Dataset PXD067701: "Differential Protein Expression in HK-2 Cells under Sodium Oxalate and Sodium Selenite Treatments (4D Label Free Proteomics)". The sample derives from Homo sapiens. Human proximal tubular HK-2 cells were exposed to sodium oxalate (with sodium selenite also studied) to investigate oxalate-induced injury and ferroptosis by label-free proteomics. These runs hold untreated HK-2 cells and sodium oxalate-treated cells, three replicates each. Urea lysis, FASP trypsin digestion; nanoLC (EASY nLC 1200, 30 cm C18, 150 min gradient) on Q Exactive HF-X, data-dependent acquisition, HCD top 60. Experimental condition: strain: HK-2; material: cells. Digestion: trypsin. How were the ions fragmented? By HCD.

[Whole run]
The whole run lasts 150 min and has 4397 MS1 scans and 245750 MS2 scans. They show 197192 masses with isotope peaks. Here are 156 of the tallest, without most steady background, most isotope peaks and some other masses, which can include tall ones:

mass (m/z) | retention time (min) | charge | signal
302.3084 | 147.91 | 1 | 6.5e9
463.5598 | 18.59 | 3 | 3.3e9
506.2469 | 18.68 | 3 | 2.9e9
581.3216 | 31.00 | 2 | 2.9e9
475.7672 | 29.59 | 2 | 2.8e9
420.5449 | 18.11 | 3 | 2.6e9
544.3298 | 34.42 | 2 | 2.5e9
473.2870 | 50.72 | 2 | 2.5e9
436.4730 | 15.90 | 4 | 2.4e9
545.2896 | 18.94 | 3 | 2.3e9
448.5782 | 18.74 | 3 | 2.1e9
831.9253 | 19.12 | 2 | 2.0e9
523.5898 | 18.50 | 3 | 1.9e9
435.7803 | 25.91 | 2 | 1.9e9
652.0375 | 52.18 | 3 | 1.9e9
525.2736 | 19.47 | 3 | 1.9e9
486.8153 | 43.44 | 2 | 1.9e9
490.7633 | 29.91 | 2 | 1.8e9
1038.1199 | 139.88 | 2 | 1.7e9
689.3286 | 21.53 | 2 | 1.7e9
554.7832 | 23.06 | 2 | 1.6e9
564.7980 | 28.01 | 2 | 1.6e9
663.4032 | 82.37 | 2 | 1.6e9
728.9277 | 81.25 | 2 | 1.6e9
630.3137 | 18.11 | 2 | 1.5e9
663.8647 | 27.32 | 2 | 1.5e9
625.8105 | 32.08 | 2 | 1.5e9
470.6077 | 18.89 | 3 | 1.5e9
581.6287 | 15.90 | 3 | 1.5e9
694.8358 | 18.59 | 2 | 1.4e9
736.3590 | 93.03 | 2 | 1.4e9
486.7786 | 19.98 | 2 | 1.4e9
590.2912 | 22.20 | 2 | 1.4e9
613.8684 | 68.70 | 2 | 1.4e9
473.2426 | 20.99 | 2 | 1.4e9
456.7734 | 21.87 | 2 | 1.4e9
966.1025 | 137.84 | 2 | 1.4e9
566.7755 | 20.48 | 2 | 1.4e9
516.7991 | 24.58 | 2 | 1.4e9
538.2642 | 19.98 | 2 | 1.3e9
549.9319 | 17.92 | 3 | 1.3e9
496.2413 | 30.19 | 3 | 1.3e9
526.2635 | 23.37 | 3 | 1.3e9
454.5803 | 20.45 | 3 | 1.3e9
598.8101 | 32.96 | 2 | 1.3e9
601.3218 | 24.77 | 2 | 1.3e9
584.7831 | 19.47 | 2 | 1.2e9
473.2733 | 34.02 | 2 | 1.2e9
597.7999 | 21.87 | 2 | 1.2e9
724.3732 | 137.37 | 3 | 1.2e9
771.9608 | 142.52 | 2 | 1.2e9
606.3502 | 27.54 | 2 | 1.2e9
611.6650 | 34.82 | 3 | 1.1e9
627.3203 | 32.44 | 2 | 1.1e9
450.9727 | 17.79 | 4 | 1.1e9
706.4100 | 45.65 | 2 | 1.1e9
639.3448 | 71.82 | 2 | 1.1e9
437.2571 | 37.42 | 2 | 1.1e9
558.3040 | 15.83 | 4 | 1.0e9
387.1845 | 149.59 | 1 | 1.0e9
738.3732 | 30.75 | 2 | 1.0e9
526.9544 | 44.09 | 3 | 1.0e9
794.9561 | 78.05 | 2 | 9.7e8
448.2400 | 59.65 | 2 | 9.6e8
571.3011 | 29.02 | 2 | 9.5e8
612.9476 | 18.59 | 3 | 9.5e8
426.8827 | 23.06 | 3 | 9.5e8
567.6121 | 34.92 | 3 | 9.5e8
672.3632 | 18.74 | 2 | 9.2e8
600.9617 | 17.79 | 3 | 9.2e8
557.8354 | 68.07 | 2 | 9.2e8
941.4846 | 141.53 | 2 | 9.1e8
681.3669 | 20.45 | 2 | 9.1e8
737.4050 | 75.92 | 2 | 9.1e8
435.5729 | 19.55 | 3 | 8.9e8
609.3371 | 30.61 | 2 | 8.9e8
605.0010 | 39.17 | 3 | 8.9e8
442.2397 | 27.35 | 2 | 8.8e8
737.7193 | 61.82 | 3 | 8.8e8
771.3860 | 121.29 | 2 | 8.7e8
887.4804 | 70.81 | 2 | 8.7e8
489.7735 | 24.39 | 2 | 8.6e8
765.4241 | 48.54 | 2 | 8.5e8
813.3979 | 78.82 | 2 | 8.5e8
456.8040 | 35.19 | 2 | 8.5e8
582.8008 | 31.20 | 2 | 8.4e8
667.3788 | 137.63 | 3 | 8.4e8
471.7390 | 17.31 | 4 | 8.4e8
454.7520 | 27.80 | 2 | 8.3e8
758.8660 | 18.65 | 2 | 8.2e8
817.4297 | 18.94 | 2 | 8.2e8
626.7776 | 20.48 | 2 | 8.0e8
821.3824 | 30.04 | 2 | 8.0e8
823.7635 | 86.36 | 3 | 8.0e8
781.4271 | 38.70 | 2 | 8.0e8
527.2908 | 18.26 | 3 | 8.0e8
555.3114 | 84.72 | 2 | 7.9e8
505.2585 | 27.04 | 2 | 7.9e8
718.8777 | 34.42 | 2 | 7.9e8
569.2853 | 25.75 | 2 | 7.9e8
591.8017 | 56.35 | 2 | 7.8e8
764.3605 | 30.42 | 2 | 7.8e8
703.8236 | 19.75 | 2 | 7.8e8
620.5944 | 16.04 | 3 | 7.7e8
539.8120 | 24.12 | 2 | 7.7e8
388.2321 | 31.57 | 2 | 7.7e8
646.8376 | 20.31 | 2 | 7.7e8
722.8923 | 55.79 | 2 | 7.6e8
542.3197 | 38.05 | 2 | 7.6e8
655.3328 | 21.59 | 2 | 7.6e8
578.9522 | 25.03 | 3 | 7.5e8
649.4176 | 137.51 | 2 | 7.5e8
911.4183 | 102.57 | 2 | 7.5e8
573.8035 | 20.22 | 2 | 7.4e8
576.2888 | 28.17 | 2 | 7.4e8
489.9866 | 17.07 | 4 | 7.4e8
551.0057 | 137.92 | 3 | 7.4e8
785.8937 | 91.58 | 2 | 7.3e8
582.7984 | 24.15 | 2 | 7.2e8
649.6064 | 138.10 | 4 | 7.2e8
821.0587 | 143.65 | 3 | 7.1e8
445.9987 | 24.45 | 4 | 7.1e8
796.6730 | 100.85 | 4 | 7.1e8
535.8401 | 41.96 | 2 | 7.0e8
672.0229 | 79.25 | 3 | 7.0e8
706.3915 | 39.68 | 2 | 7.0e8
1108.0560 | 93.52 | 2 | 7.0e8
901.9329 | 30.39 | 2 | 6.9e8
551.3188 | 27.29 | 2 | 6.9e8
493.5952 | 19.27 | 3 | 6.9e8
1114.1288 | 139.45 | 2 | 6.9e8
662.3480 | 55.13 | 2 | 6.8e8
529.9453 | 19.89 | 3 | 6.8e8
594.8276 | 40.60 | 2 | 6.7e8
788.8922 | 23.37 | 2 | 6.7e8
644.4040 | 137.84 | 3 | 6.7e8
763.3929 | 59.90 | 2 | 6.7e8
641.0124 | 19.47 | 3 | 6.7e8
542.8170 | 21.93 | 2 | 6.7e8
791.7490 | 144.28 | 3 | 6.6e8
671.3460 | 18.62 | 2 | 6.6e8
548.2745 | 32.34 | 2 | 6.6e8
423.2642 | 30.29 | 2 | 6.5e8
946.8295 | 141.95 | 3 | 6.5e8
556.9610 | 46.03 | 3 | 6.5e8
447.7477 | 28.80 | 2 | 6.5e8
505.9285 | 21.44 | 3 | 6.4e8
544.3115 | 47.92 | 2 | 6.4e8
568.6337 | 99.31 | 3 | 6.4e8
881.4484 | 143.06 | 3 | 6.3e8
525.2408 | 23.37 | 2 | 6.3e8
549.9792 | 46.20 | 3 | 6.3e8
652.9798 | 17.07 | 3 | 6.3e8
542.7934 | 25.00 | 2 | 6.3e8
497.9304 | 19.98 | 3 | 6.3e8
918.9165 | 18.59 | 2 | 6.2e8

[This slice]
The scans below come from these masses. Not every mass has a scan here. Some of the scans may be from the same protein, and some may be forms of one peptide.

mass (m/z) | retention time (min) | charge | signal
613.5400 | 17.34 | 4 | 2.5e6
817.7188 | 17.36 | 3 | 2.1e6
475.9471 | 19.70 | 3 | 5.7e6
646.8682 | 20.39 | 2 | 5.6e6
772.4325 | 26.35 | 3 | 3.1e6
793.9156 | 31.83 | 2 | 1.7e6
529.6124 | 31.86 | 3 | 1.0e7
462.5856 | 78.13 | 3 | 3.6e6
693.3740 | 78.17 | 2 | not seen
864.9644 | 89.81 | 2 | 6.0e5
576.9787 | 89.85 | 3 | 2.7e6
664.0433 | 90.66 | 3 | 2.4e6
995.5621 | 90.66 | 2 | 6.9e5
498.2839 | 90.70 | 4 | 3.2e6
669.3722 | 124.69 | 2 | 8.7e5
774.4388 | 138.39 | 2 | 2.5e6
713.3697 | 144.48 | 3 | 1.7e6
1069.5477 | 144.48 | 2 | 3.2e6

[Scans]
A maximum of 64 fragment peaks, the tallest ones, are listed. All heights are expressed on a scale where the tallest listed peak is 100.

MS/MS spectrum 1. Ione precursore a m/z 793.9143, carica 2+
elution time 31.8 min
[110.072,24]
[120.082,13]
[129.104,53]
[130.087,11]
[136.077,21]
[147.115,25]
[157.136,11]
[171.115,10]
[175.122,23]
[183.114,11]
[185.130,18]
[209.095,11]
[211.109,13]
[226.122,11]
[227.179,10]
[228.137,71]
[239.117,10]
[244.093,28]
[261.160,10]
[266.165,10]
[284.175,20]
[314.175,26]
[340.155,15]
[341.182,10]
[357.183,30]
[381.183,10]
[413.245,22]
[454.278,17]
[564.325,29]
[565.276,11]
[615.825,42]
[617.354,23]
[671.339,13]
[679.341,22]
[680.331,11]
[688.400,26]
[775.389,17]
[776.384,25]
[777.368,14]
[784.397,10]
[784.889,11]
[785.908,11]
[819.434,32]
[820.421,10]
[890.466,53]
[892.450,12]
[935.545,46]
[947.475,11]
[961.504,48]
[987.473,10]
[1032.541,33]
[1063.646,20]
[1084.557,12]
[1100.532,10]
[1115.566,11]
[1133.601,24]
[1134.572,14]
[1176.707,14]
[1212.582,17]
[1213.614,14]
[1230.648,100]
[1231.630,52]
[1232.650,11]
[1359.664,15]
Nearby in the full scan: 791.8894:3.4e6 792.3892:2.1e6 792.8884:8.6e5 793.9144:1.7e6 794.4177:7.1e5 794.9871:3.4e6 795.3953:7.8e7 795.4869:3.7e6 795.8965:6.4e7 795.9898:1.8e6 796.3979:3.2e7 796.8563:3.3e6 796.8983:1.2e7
Likeliest peptide: INEPTAAAMAYGLHK
Chance of being right: 0.99
Fragment ions: {"110.072": "immonium H", "129.104": "y1-18", "130.087": "y1-17", "136.077": "immonium Y", "147.115": "y1", "171.115": "int. GL", "211.109": "b2-17", "228.137": "b2", "266.165": "y2-18", "284.175": "y2", "340.155": "b3-17", "357.183": "b3", "454.278": "y4", "615.825": "y12(2+)", "617.354": "y5", "671.339": "y13-18(2+)", "679.341": "b7-18", "680.331": "b7-17", "819.434": "y7", "890.466": "y8", "961.504": "y9", "1032.541": "y10", "1115.566": "y11-18", "1133.601": "y11", "1213.614": "y12-17", "1230.648": "y12", "1359.664": "y13"}

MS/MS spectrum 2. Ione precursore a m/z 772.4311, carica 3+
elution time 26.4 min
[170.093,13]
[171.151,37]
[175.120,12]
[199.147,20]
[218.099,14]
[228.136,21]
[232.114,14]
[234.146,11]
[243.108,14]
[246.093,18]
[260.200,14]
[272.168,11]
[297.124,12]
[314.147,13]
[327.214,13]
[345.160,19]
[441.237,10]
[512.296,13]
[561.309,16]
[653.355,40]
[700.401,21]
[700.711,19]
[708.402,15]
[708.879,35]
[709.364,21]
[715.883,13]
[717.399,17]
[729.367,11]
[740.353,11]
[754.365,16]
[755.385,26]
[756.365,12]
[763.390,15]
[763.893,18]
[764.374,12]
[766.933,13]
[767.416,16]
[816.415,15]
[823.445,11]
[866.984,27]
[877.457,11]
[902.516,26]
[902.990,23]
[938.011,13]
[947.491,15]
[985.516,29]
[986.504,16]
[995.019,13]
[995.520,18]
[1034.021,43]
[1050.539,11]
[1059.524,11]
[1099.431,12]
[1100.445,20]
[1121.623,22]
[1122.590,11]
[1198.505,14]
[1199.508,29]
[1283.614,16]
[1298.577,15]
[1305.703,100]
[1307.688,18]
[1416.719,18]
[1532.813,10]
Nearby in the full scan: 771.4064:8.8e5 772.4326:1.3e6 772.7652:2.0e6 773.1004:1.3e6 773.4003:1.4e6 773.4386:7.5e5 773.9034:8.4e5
Likeliest peptide: VVQNAASIVQPSPAHVGQQGLSK
Chance of being right: 0.90
Fragment ions: {"171.151": "a2", "199.147": "b2", "234.146": "y2", "314.147": "int. QNA", "441.237": "b4", "561.309": "y11(2+)", "653.355": "y13(2+)", "708.879": "y14-17(2+)", "717.399": "y7", "823.445": "y16(2+)", "866.984": "y17(2+)", "938.011": "y19(2+)", "947.491": "b19-18(2+)", "986.504": "y20-17(2+)", "995.019": "y20(2+)", "995.520": "y20(2+)+i", "1050.539": "y21-17(2+)", "1121.623": "y11", "1305.703": "y13", "1416.719": "y14-17", "1532.813": "y15"}

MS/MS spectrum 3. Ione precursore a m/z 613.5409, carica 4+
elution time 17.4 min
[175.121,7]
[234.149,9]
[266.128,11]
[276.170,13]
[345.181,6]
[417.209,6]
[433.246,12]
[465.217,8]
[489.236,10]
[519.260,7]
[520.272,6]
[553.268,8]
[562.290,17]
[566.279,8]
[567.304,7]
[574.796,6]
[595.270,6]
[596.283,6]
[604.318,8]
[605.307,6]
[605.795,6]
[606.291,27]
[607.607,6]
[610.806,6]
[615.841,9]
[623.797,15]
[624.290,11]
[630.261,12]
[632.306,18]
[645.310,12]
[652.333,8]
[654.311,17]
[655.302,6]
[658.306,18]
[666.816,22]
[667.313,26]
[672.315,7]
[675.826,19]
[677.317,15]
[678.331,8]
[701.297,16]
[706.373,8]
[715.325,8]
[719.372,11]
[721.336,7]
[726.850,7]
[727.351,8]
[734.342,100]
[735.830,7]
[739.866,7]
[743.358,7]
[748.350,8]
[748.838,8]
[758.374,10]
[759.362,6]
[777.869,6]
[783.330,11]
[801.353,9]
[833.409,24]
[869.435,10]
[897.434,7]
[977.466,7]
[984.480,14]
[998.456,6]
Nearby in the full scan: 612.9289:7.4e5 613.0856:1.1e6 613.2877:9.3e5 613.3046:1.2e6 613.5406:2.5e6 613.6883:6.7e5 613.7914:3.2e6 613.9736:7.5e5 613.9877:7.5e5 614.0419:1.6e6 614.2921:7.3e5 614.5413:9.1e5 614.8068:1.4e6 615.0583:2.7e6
Likeliest peptide: GREDGDAPVTKDETTC[Carbamidomethyl]ISQDTR
Chance of being right: 0.90
Fragment ions: {"175.121": "y1", "276.170": "y2", "519.260": "y4", "606.291": "y5", "630.261": "b6", "677.317": "b13-17(2+)", "701.297": "b7", "719.372": "y6", "727.351": "y12(2+)", "777.869": "y13(2+)", "897.434": "b9", "998.456": "b10"}

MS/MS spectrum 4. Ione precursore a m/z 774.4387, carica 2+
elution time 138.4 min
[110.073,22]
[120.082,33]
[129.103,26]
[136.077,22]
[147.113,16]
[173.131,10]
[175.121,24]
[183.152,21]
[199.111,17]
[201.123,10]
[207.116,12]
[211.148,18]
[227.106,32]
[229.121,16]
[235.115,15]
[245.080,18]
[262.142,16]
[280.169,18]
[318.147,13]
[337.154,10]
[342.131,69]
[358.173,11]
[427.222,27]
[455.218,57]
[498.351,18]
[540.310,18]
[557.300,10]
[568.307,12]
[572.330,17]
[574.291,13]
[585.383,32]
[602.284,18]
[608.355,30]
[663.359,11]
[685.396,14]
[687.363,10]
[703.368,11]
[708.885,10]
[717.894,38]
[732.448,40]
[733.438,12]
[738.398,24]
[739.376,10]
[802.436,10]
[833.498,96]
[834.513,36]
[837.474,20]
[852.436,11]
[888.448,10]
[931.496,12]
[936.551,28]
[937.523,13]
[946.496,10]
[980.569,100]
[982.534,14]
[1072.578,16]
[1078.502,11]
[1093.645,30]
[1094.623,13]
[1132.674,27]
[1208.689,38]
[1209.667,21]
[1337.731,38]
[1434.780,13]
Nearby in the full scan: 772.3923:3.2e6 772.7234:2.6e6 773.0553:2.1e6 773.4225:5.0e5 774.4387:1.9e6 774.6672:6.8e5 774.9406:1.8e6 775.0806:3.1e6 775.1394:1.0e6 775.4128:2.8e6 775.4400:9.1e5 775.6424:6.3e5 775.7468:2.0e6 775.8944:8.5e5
Likeliest peptide: IPEDLFTFSPILR
Chance of being right: 0.99
Fragment ions: {"120.082": "immonium F", "175.121": "y1", "183.152": "a2", "199.111": "int. PE-28", "211.148": "b2", "227.106": "int. PE", "229.121": "int. DL", "245.080": "int. ED", "427.222": "a4", "455.218": "b4", "498.351": "y4", "540.310": "a5", "568.307": "b5", "585.383": "y5", "708.885": "y12-18(2+)", "717.894": "y12(2+)", "732.448": "y6", "833.498": "y7", "980.569": "y8", "1093.645": "y9", "1208.689": "y10", "1337.731": "y11", "1434.780": "y12"}

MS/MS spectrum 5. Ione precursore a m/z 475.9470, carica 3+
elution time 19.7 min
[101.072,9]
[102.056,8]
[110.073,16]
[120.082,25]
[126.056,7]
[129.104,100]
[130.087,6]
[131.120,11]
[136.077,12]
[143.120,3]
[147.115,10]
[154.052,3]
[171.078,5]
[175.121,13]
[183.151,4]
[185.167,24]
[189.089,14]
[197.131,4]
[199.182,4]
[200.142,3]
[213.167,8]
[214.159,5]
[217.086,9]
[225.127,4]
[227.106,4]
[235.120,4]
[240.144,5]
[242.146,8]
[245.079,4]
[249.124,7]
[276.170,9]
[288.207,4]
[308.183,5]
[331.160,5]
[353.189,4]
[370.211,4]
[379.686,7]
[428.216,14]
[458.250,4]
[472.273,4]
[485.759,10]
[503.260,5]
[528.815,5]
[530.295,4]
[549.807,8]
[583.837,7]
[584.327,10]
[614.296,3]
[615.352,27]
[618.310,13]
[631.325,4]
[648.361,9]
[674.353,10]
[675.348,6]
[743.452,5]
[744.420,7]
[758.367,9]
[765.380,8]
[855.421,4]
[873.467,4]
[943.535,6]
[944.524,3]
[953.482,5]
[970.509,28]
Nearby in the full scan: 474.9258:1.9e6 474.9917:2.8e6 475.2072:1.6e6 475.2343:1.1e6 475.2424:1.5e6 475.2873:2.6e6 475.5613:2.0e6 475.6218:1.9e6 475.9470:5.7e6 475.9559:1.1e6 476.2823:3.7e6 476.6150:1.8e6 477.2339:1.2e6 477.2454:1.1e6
Likeliest peptide: LQQLAEKPLETR
Chance of being right: 0.99
Fragment ions: {"101.072": "immonium Q", "102.056": "immonium E", "175.121": "y1", "214.159": "a2", "225.127": "b2-17", "276.170": "y2", "308.183": "y5(2+)", "353.189": "b3-17", "370.211": "b3", "472.273": "y8(2+)", "528.815": "y9(2+)", "583.837": "y10-18(2+)", "584.327": "y10-17(2+)", "615.352": "y5", "648.361": "y11-17(2+)", "743.452": "y6", "943.535": "y8"}

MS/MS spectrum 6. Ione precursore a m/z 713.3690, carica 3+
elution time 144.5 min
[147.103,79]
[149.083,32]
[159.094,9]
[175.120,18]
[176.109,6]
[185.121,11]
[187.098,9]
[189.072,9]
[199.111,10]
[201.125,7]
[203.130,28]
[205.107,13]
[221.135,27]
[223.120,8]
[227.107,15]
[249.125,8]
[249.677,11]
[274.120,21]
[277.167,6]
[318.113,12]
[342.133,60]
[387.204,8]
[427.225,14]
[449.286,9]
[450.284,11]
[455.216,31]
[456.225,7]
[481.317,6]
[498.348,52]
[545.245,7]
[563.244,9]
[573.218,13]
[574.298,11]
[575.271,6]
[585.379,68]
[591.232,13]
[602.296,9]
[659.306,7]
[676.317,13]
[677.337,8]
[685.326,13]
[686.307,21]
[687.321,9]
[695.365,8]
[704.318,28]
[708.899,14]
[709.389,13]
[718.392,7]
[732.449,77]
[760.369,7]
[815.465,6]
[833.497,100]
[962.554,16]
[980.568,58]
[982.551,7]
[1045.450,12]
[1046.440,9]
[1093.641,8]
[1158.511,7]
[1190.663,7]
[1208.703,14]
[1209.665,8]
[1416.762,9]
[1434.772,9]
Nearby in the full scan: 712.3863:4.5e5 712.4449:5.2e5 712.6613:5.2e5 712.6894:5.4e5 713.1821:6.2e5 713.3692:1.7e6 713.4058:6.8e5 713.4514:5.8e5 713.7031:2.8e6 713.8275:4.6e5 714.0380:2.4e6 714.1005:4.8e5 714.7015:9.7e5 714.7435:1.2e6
Against scan 4, the neutral mass is about 590.22 Da heavier. Recurring here: scan 4's y4, y5, y6, y7, y8, y9, y10 and y12. Shifted by that mass: that scan's b4 to 1045.450 (b9 here), b5 to 1158.511 (b10 here).
Likeliest peptide: MGESWIPEDLFTFSPILR
Chance of being right: 0.99
Fragment ions: {"159.094": "immonium W", "175.120": "y1", "189.072": "b2", "199.111": "int. PE-28", "227.107": "int. PE", "249.125": "int. FT", "249.677": "y4(2+)", "274.120": "int. SW", "318.113": "b3", "342.133": "int. PED", "387.204": "int. SWI", "455.216": "int. IPED", "481.317": "y4-17", "498.348": "y4", "573.218": "b5-18", "585.379": "y5", "591.232": "b5", "676.317": "a6", "686.307": "b6-18", "704.318": "b6", "708.899": "y12-18(2+)", "709.389": "y12-17(2+)", "732.449": "y6", "833.497": "y7", "962.554": "y8-18", "980.568": "y8", "1045.450": "b9", "1093.641": "y9", "1158.511": "b10", "1190.663": "y10-18", "1208.703": "y10", "1416.762": "y12-18", "1434.772": "y12"}

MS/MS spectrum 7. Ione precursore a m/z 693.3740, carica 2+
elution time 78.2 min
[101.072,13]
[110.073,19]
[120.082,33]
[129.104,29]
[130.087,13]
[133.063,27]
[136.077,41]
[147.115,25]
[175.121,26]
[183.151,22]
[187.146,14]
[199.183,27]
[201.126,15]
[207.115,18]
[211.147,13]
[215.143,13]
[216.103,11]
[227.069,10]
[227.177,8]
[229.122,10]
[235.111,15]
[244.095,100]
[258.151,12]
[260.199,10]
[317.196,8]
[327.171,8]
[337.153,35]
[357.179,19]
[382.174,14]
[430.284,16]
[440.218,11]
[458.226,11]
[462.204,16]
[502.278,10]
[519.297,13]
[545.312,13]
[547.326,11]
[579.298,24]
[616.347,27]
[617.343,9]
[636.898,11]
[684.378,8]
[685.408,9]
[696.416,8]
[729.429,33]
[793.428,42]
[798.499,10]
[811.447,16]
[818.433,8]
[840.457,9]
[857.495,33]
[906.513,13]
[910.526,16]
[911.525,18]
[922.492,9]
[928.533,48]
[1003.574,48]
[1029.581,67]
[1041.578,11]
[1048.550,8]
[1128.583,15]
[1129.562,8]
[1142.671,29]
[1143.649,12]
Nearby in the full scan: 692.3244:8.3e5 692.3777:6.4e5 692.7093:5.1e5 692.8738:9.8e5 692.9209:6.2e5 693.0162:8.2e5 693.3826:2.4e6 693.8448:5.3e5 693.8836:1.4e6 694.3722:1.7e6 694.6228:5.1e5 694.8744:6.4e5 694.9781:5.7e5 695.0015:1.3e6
Likeliest peptide: SGLSMVDWHLIK
Chance of being right: 0.90
Fragment ions: {"110.073": "immonium H", "129.104": "y1-18", "130.087": "y1-17", "147.115": "y1", "260.199": "y2", "327.171": "b4-18", "696.416": "y5", "793.428": "y6-18", "811.447": "y6", "910.526": "y7", "911.525": "y7+i", "1128.583": "y9"}

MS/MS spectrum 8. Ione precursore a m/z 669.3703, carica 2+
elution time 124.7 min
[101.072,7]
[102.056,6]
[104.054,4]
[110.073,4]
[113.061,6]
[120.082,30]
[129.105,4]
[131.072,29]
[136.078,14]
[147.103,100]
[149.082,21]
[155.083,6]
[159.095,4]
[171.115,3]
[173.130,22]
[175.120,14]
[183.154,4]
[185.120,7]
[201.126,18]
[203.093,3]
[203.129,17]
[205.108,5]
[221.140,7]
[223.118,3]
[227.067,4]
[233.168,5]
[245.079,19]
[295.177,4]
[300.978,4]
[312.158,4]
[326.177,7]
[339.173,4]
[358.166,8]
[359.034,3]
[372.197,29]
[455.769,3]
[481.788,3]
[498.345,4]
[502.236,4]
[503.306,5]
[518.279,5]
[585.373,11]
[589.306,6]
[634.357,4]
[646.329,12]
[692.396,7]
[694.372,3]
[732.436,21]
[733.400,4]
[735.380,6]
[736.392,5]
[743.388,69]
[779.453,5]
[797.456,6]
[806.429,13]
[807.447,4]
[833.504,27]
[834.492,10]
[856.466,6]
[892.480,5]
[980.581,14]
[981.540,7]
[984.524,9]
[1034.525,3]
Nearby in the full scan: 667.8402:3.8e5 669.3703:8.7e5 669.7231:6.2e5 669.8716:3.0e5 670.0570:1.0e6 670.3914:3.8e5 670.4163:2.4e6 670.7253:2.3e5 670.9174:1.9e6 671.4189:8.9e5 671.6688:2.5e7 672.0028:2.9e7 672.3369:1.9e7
Against scan 4, this peptide measures about 210.14 Da lighter. The peaks in common include scan 4's y1, y4, y5, y6, y7 and y8. Moved by the same mass: scan 4's b4 to 245.079 (b2 here), b5 to 358.166 (b3 here).
Likeliest peptide: EDLFTFSPILR
Chance of being right: 0.99
Fragment ions: {"102.056": "a1", "120.082": "immonium F", "175.120": "y1", "227.067": "b2-18", "245.079": "b2", "358.166": "b3", "481.788": "y8-18(2+)", "498.345": "y4", "585.373": "y5", "732.436": "y6", "833.504": "y7", "980.581": "y8"}

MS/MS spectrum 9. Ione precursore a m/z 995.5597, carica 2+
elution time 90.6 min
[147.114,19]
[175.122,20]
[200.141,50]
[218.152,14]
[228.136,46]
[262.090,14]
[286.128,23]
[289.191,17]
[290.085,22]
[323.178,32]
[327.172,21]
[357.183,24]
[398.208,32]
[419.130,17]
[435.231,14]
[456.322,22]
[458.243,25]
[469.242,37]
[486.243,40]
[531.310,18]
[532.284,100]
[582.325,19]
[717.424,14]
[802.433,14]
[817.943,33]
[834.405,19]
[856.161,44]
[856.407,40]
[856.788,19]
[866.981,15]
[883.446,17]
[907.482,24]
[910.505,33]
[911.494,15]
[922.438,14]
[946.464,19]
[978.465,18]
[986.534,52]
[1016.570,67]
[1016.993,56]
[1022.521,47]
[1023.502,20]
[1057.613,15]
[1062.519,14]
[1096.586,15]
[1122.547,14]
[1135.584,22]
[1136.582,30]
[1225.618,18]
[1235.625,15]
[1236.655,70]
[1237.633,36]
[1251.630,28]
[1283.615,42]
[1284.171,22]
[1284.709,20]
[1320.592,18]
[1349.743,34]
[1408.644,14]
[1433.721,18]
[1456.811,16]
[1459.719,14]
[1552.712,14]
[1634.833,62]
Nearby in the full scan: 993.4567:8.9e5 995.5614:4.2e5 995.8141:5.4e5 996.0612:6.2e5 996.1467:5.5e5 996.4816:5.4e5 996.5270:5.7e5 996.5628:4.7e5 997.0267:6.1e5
Likeliest peptide: EKEFGDKVNLLSVLEAAK
Chance of being right: 0.90
Fragment ions: {"147.114": "y1", "200.141": "y2-18", "218.152": "y2", "289.191": "y3", "531.310": "y5", "717.424": "y7", "834.405": "b7", "866.981": "y16(2+)", "986.534": "p-18(2+)", "1057.613": "y10", "1456.811": "y14"}

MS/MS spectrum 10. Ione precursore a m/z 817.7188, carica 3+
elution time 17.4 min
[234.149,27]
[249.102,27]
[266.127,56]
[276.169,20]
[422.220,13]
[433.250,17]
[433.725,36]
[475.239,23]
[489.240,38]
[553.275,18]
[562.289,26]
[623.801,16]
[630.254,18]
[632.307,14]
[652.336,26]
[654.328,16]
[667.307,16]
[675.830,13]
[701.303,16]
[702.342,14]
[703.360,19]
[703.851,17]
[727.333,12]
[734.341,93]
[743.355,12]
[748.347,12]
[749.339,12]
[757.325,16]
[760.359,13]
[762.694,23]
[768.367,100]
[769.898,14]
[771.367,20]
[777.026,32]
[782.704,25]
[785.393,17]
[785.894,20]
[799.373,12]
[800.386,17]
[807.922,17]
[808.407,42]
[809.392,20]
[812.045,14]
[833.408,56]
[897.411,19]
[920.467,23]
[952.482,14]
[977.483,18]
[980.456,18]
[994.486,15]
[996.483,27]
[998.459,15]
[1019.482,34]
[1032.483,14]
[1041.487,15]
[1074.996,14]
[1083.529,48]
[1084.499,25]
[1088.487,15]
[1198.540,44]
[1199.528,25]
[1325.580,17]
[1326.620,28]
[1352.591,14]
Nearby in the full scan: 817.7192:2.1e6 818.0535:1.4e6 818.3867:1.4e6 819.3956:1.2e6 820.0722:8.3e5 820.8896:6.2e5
Same neutral mass as scan 3, in a different charge state and at about the same time. Recurring here: scan 3's b6, b10, y2 and y12(2+).
Likeliest peptide: GREDGDAPVTKDETTC[Carbamidomethyl]ISQDTR
Chance of being right: 0.90
Fragment ions: {"276.169": "y2", "630.254": "b6", "702.342": "y6-17", "727.333": "y12(2+)", "812.045": "p-17(3+)", "897.411": "b9", "980.456": "y8", "998.459": "b10", "1088.487": "b20(2+)", "1325.580": "y11"}

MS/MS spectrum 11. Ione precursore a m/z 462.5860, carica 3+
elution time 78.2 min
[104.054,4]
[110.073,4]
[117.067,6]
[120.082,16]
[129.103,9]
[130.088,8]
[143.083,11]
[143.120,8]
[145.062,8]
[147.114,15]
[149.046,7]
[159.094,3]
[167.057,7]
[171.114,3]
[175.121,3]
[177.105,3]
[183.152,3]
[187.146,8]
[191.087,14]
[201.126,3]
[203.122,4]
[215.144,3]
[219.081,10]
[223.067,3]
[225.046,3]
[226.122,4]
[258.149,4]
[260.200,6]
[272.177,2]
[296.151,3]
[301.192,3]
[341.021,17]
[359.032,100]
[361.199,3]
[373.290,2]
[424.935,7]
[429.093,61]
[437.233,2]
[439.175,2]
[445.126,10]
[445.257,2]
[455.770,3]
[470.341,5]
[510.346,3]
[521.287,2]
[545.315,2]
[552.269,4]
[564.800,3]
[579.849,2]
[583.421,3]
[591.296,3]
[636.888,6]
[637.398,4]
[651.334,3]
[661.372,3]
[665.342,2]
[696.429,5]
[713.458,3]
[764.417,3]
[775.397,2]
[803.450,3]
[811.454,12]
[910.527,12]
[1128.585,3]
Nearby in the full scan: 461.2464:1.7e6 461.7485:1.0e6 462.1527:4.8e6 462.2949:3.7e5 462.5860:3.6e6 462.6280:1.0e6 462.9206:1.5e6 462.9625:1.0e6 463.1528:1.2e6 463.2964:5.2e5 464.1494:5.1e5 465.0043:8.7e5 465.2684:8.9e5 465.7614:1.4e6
Same neutral mass as scan 7, at another charge and at about the same time. Shared peaks include scan 7's y1, y2, y5, y6, y7 and y9.
Likeliest peptide: SGLSMVDWHLIK
Chance of being right: 0.99
Fragment ions: {"104.054": "immonium M", "110.073": "immonium H", "117.067": "a2", "129.103": "y1-18", "130.088": "y1-17", "145.062": "b2", "147.114": "y1", "159.094": "immonium W", "187.146": "y3(2+)", "258.149": "b3", "260.200": "y2", "373.290": "y3", "437.233": "int. WHL", "439.175": "int. DWH", "455.770": "y7(2+)", "510.346": "y4", "521.287": "y8(2+)", "564.800": "y9(2+)", "696.429": "y5", "811.454": "y6", "910.527": "y7", "1128.585": "y9"}

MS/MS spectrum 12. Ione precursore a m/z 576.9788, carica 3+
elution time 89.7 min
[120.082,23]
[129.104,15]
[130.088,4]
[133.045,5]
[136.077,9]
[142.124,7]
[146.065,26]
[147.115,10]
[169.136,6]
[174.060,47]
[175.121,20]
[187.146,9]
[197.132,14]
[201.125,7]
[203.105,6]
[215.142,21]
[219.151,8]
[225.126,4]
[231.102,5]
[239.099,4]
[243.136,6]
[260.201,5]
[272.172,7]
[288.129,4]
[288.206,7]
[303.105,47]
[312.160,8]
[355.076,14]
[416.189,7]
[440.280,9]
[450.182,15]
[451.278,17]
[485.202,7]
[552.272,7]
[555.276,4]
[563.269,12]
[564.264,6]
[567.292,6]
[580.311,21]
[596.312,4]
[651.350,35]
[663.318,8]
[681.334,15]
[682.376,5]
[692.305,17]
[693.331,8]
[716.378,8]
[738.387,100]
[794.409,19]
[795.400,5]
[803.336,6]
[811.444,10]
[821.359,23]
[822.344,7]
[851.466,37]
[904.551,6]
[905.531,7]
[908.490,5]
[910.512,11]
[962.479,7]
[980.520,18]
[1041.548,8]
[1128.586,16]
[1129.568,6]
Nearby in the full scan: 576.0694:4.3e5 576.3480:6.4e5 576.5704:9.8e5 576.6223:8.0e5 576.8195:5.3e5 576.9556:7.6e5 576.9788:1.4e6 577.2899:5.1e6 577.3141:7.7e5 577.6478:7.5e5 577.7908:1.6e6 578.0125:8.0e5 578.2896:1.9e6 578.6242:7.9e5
Relative to scan 11, the neutral mass is about 343.18 Da heavier. Recurring here: scan 11's y1, y2, y3(2+), y6, y7 and y9.
Likeliest peptide: LTESGLSMVDWHLIK
Chance of being right: 0.90
Fragment ions: {"129.104": "y1-18", "130.088": "y1-17", "147.115": "y1", "187.146": "y3(2+)", "197.132": "b2-18", "215.142": "b2", "260.201": "y2", "794.409": "y6-17", "811.444": "y6", "910.512": "y7", "1041.548": "y8", "1128.586": "y9"}

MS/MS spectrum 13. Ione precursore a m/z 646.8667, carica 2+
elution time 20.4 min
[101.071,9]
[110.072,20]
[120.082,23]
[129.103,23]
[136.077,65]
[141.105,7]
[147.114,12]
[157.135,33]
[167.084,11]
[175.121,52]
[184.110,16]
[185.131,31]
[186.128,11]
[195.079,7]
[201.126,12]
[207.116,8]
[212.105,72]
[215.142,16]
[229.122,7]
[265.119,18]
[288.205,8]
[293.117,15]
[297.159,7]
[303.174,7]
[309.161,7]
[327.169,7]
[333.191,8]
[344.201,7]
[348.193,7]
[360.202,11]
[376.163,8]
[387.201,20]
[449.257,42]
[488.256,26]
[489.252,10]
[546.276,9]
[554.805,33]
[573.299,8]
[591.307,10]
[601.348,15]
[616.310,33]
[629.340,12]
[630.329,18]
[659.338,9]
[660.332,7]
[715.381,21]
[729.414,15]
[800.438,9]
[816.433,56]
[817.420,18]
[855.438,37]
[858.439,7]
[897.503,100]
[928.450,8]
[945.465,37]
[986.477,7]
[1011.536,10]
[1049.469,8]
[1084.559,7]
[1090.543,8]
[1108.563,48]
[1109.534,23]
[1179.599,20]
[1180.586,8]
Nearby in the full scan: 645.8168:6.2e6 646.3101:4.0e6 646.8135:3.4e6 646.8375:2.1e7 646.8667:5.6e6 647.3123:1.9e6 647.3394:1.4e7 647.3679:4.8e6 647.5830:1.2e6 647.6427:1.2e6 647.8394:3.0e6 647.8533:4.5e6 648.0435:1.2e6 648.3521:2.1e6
Likeliest peptide: IAPNPAQLQGQR
Chance of being right: 0.99
Fragment ions: {"101.071": "immonium Q", "157.135": "a2", "175.121": "y1", "185.131": "b2", "297.159": "int. PAQ", "303.174": "y2", "309.161": "int. PNP", "360.202": "y3", "449.257": "y8(2+)", "488.256": "y4", "546.276": "y10-17(2+)", "554.805": "y10(2+)", "601.348": "y5", "729.414": "y6", "800.438": "y7", "897.503": "y8", "1011.536": "y9", "1179.599": "y11"}

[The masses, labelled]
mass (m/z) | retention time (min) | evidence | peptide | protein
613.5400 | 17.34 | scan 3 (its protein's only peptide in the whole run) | GREDGDAPVTKDETTC[Carbamidomethyl]ISQDTR | DIS3L2 (rests on one peptide)
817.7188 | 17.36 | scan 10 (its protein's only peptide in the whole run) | GREDGDAPVTKDETTC[Carbamidomethyl]ISQDTR | DIS3L2 (rests on one peptide)
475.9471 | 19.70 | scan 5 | LQQLAEKPLETR | AMPD2
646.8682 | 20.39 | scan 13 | IAPNPAQLQGQR | GATAD2B
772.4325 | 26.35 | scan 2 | VVQNAASIVQPSPAHVGQQGLSK | GATAD2B
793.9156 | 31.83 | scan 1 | INEPTAAAMAYGLHK | HSPA13
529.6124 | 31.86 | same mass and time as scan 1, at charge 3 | INEPTAAAMAYGLHK | HSPA13
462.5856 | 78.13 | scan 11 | SGLSMVDWHLIK | COX15
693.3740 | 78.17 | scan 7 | SGLSMVDWHLIK | COX15
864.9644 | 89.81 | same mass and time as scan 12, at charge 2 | LTESGLSMVDWHLIK | COX15
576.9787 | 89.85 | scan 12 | LTESGLSMVDWHLIK | COX15
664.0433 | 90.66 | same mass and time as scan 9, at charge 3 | EKEFGDKVNLLSVLEAAK | PRXL2A
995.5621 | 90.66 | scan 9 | EKEFGDKVNLLSVLEAAK | PRXL2A
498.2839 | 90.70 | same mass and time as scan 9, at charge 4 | EKEFGDKVNLLSVLEAAK | PRXL2A
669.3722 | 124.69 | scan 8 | EDLFTFSPILR | COX15
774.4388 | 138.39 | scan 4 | IPEDLFTFSPILR | COX15
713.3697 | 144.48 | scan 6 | MGESWIPEDLFTFSPILR | COX15
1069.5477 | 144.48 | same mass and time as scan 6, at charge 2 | MGESWIPEDLFTFSPILR | COX15

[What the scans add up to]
- Scans 2 and 13: 2 peptides of Transcriptional repressor p66-beta (GATAD2B, Q8WXI9). These scans cover residues 202-224 and 266-277 of its 593 residues.
- Scans 4, 6, 7, 8, 11 and 12: 5 peptides of Heme A synthase COX15 (COX15, Q7KZN9). These scans cover residues 92-106 and 296-313 of its 410 residues.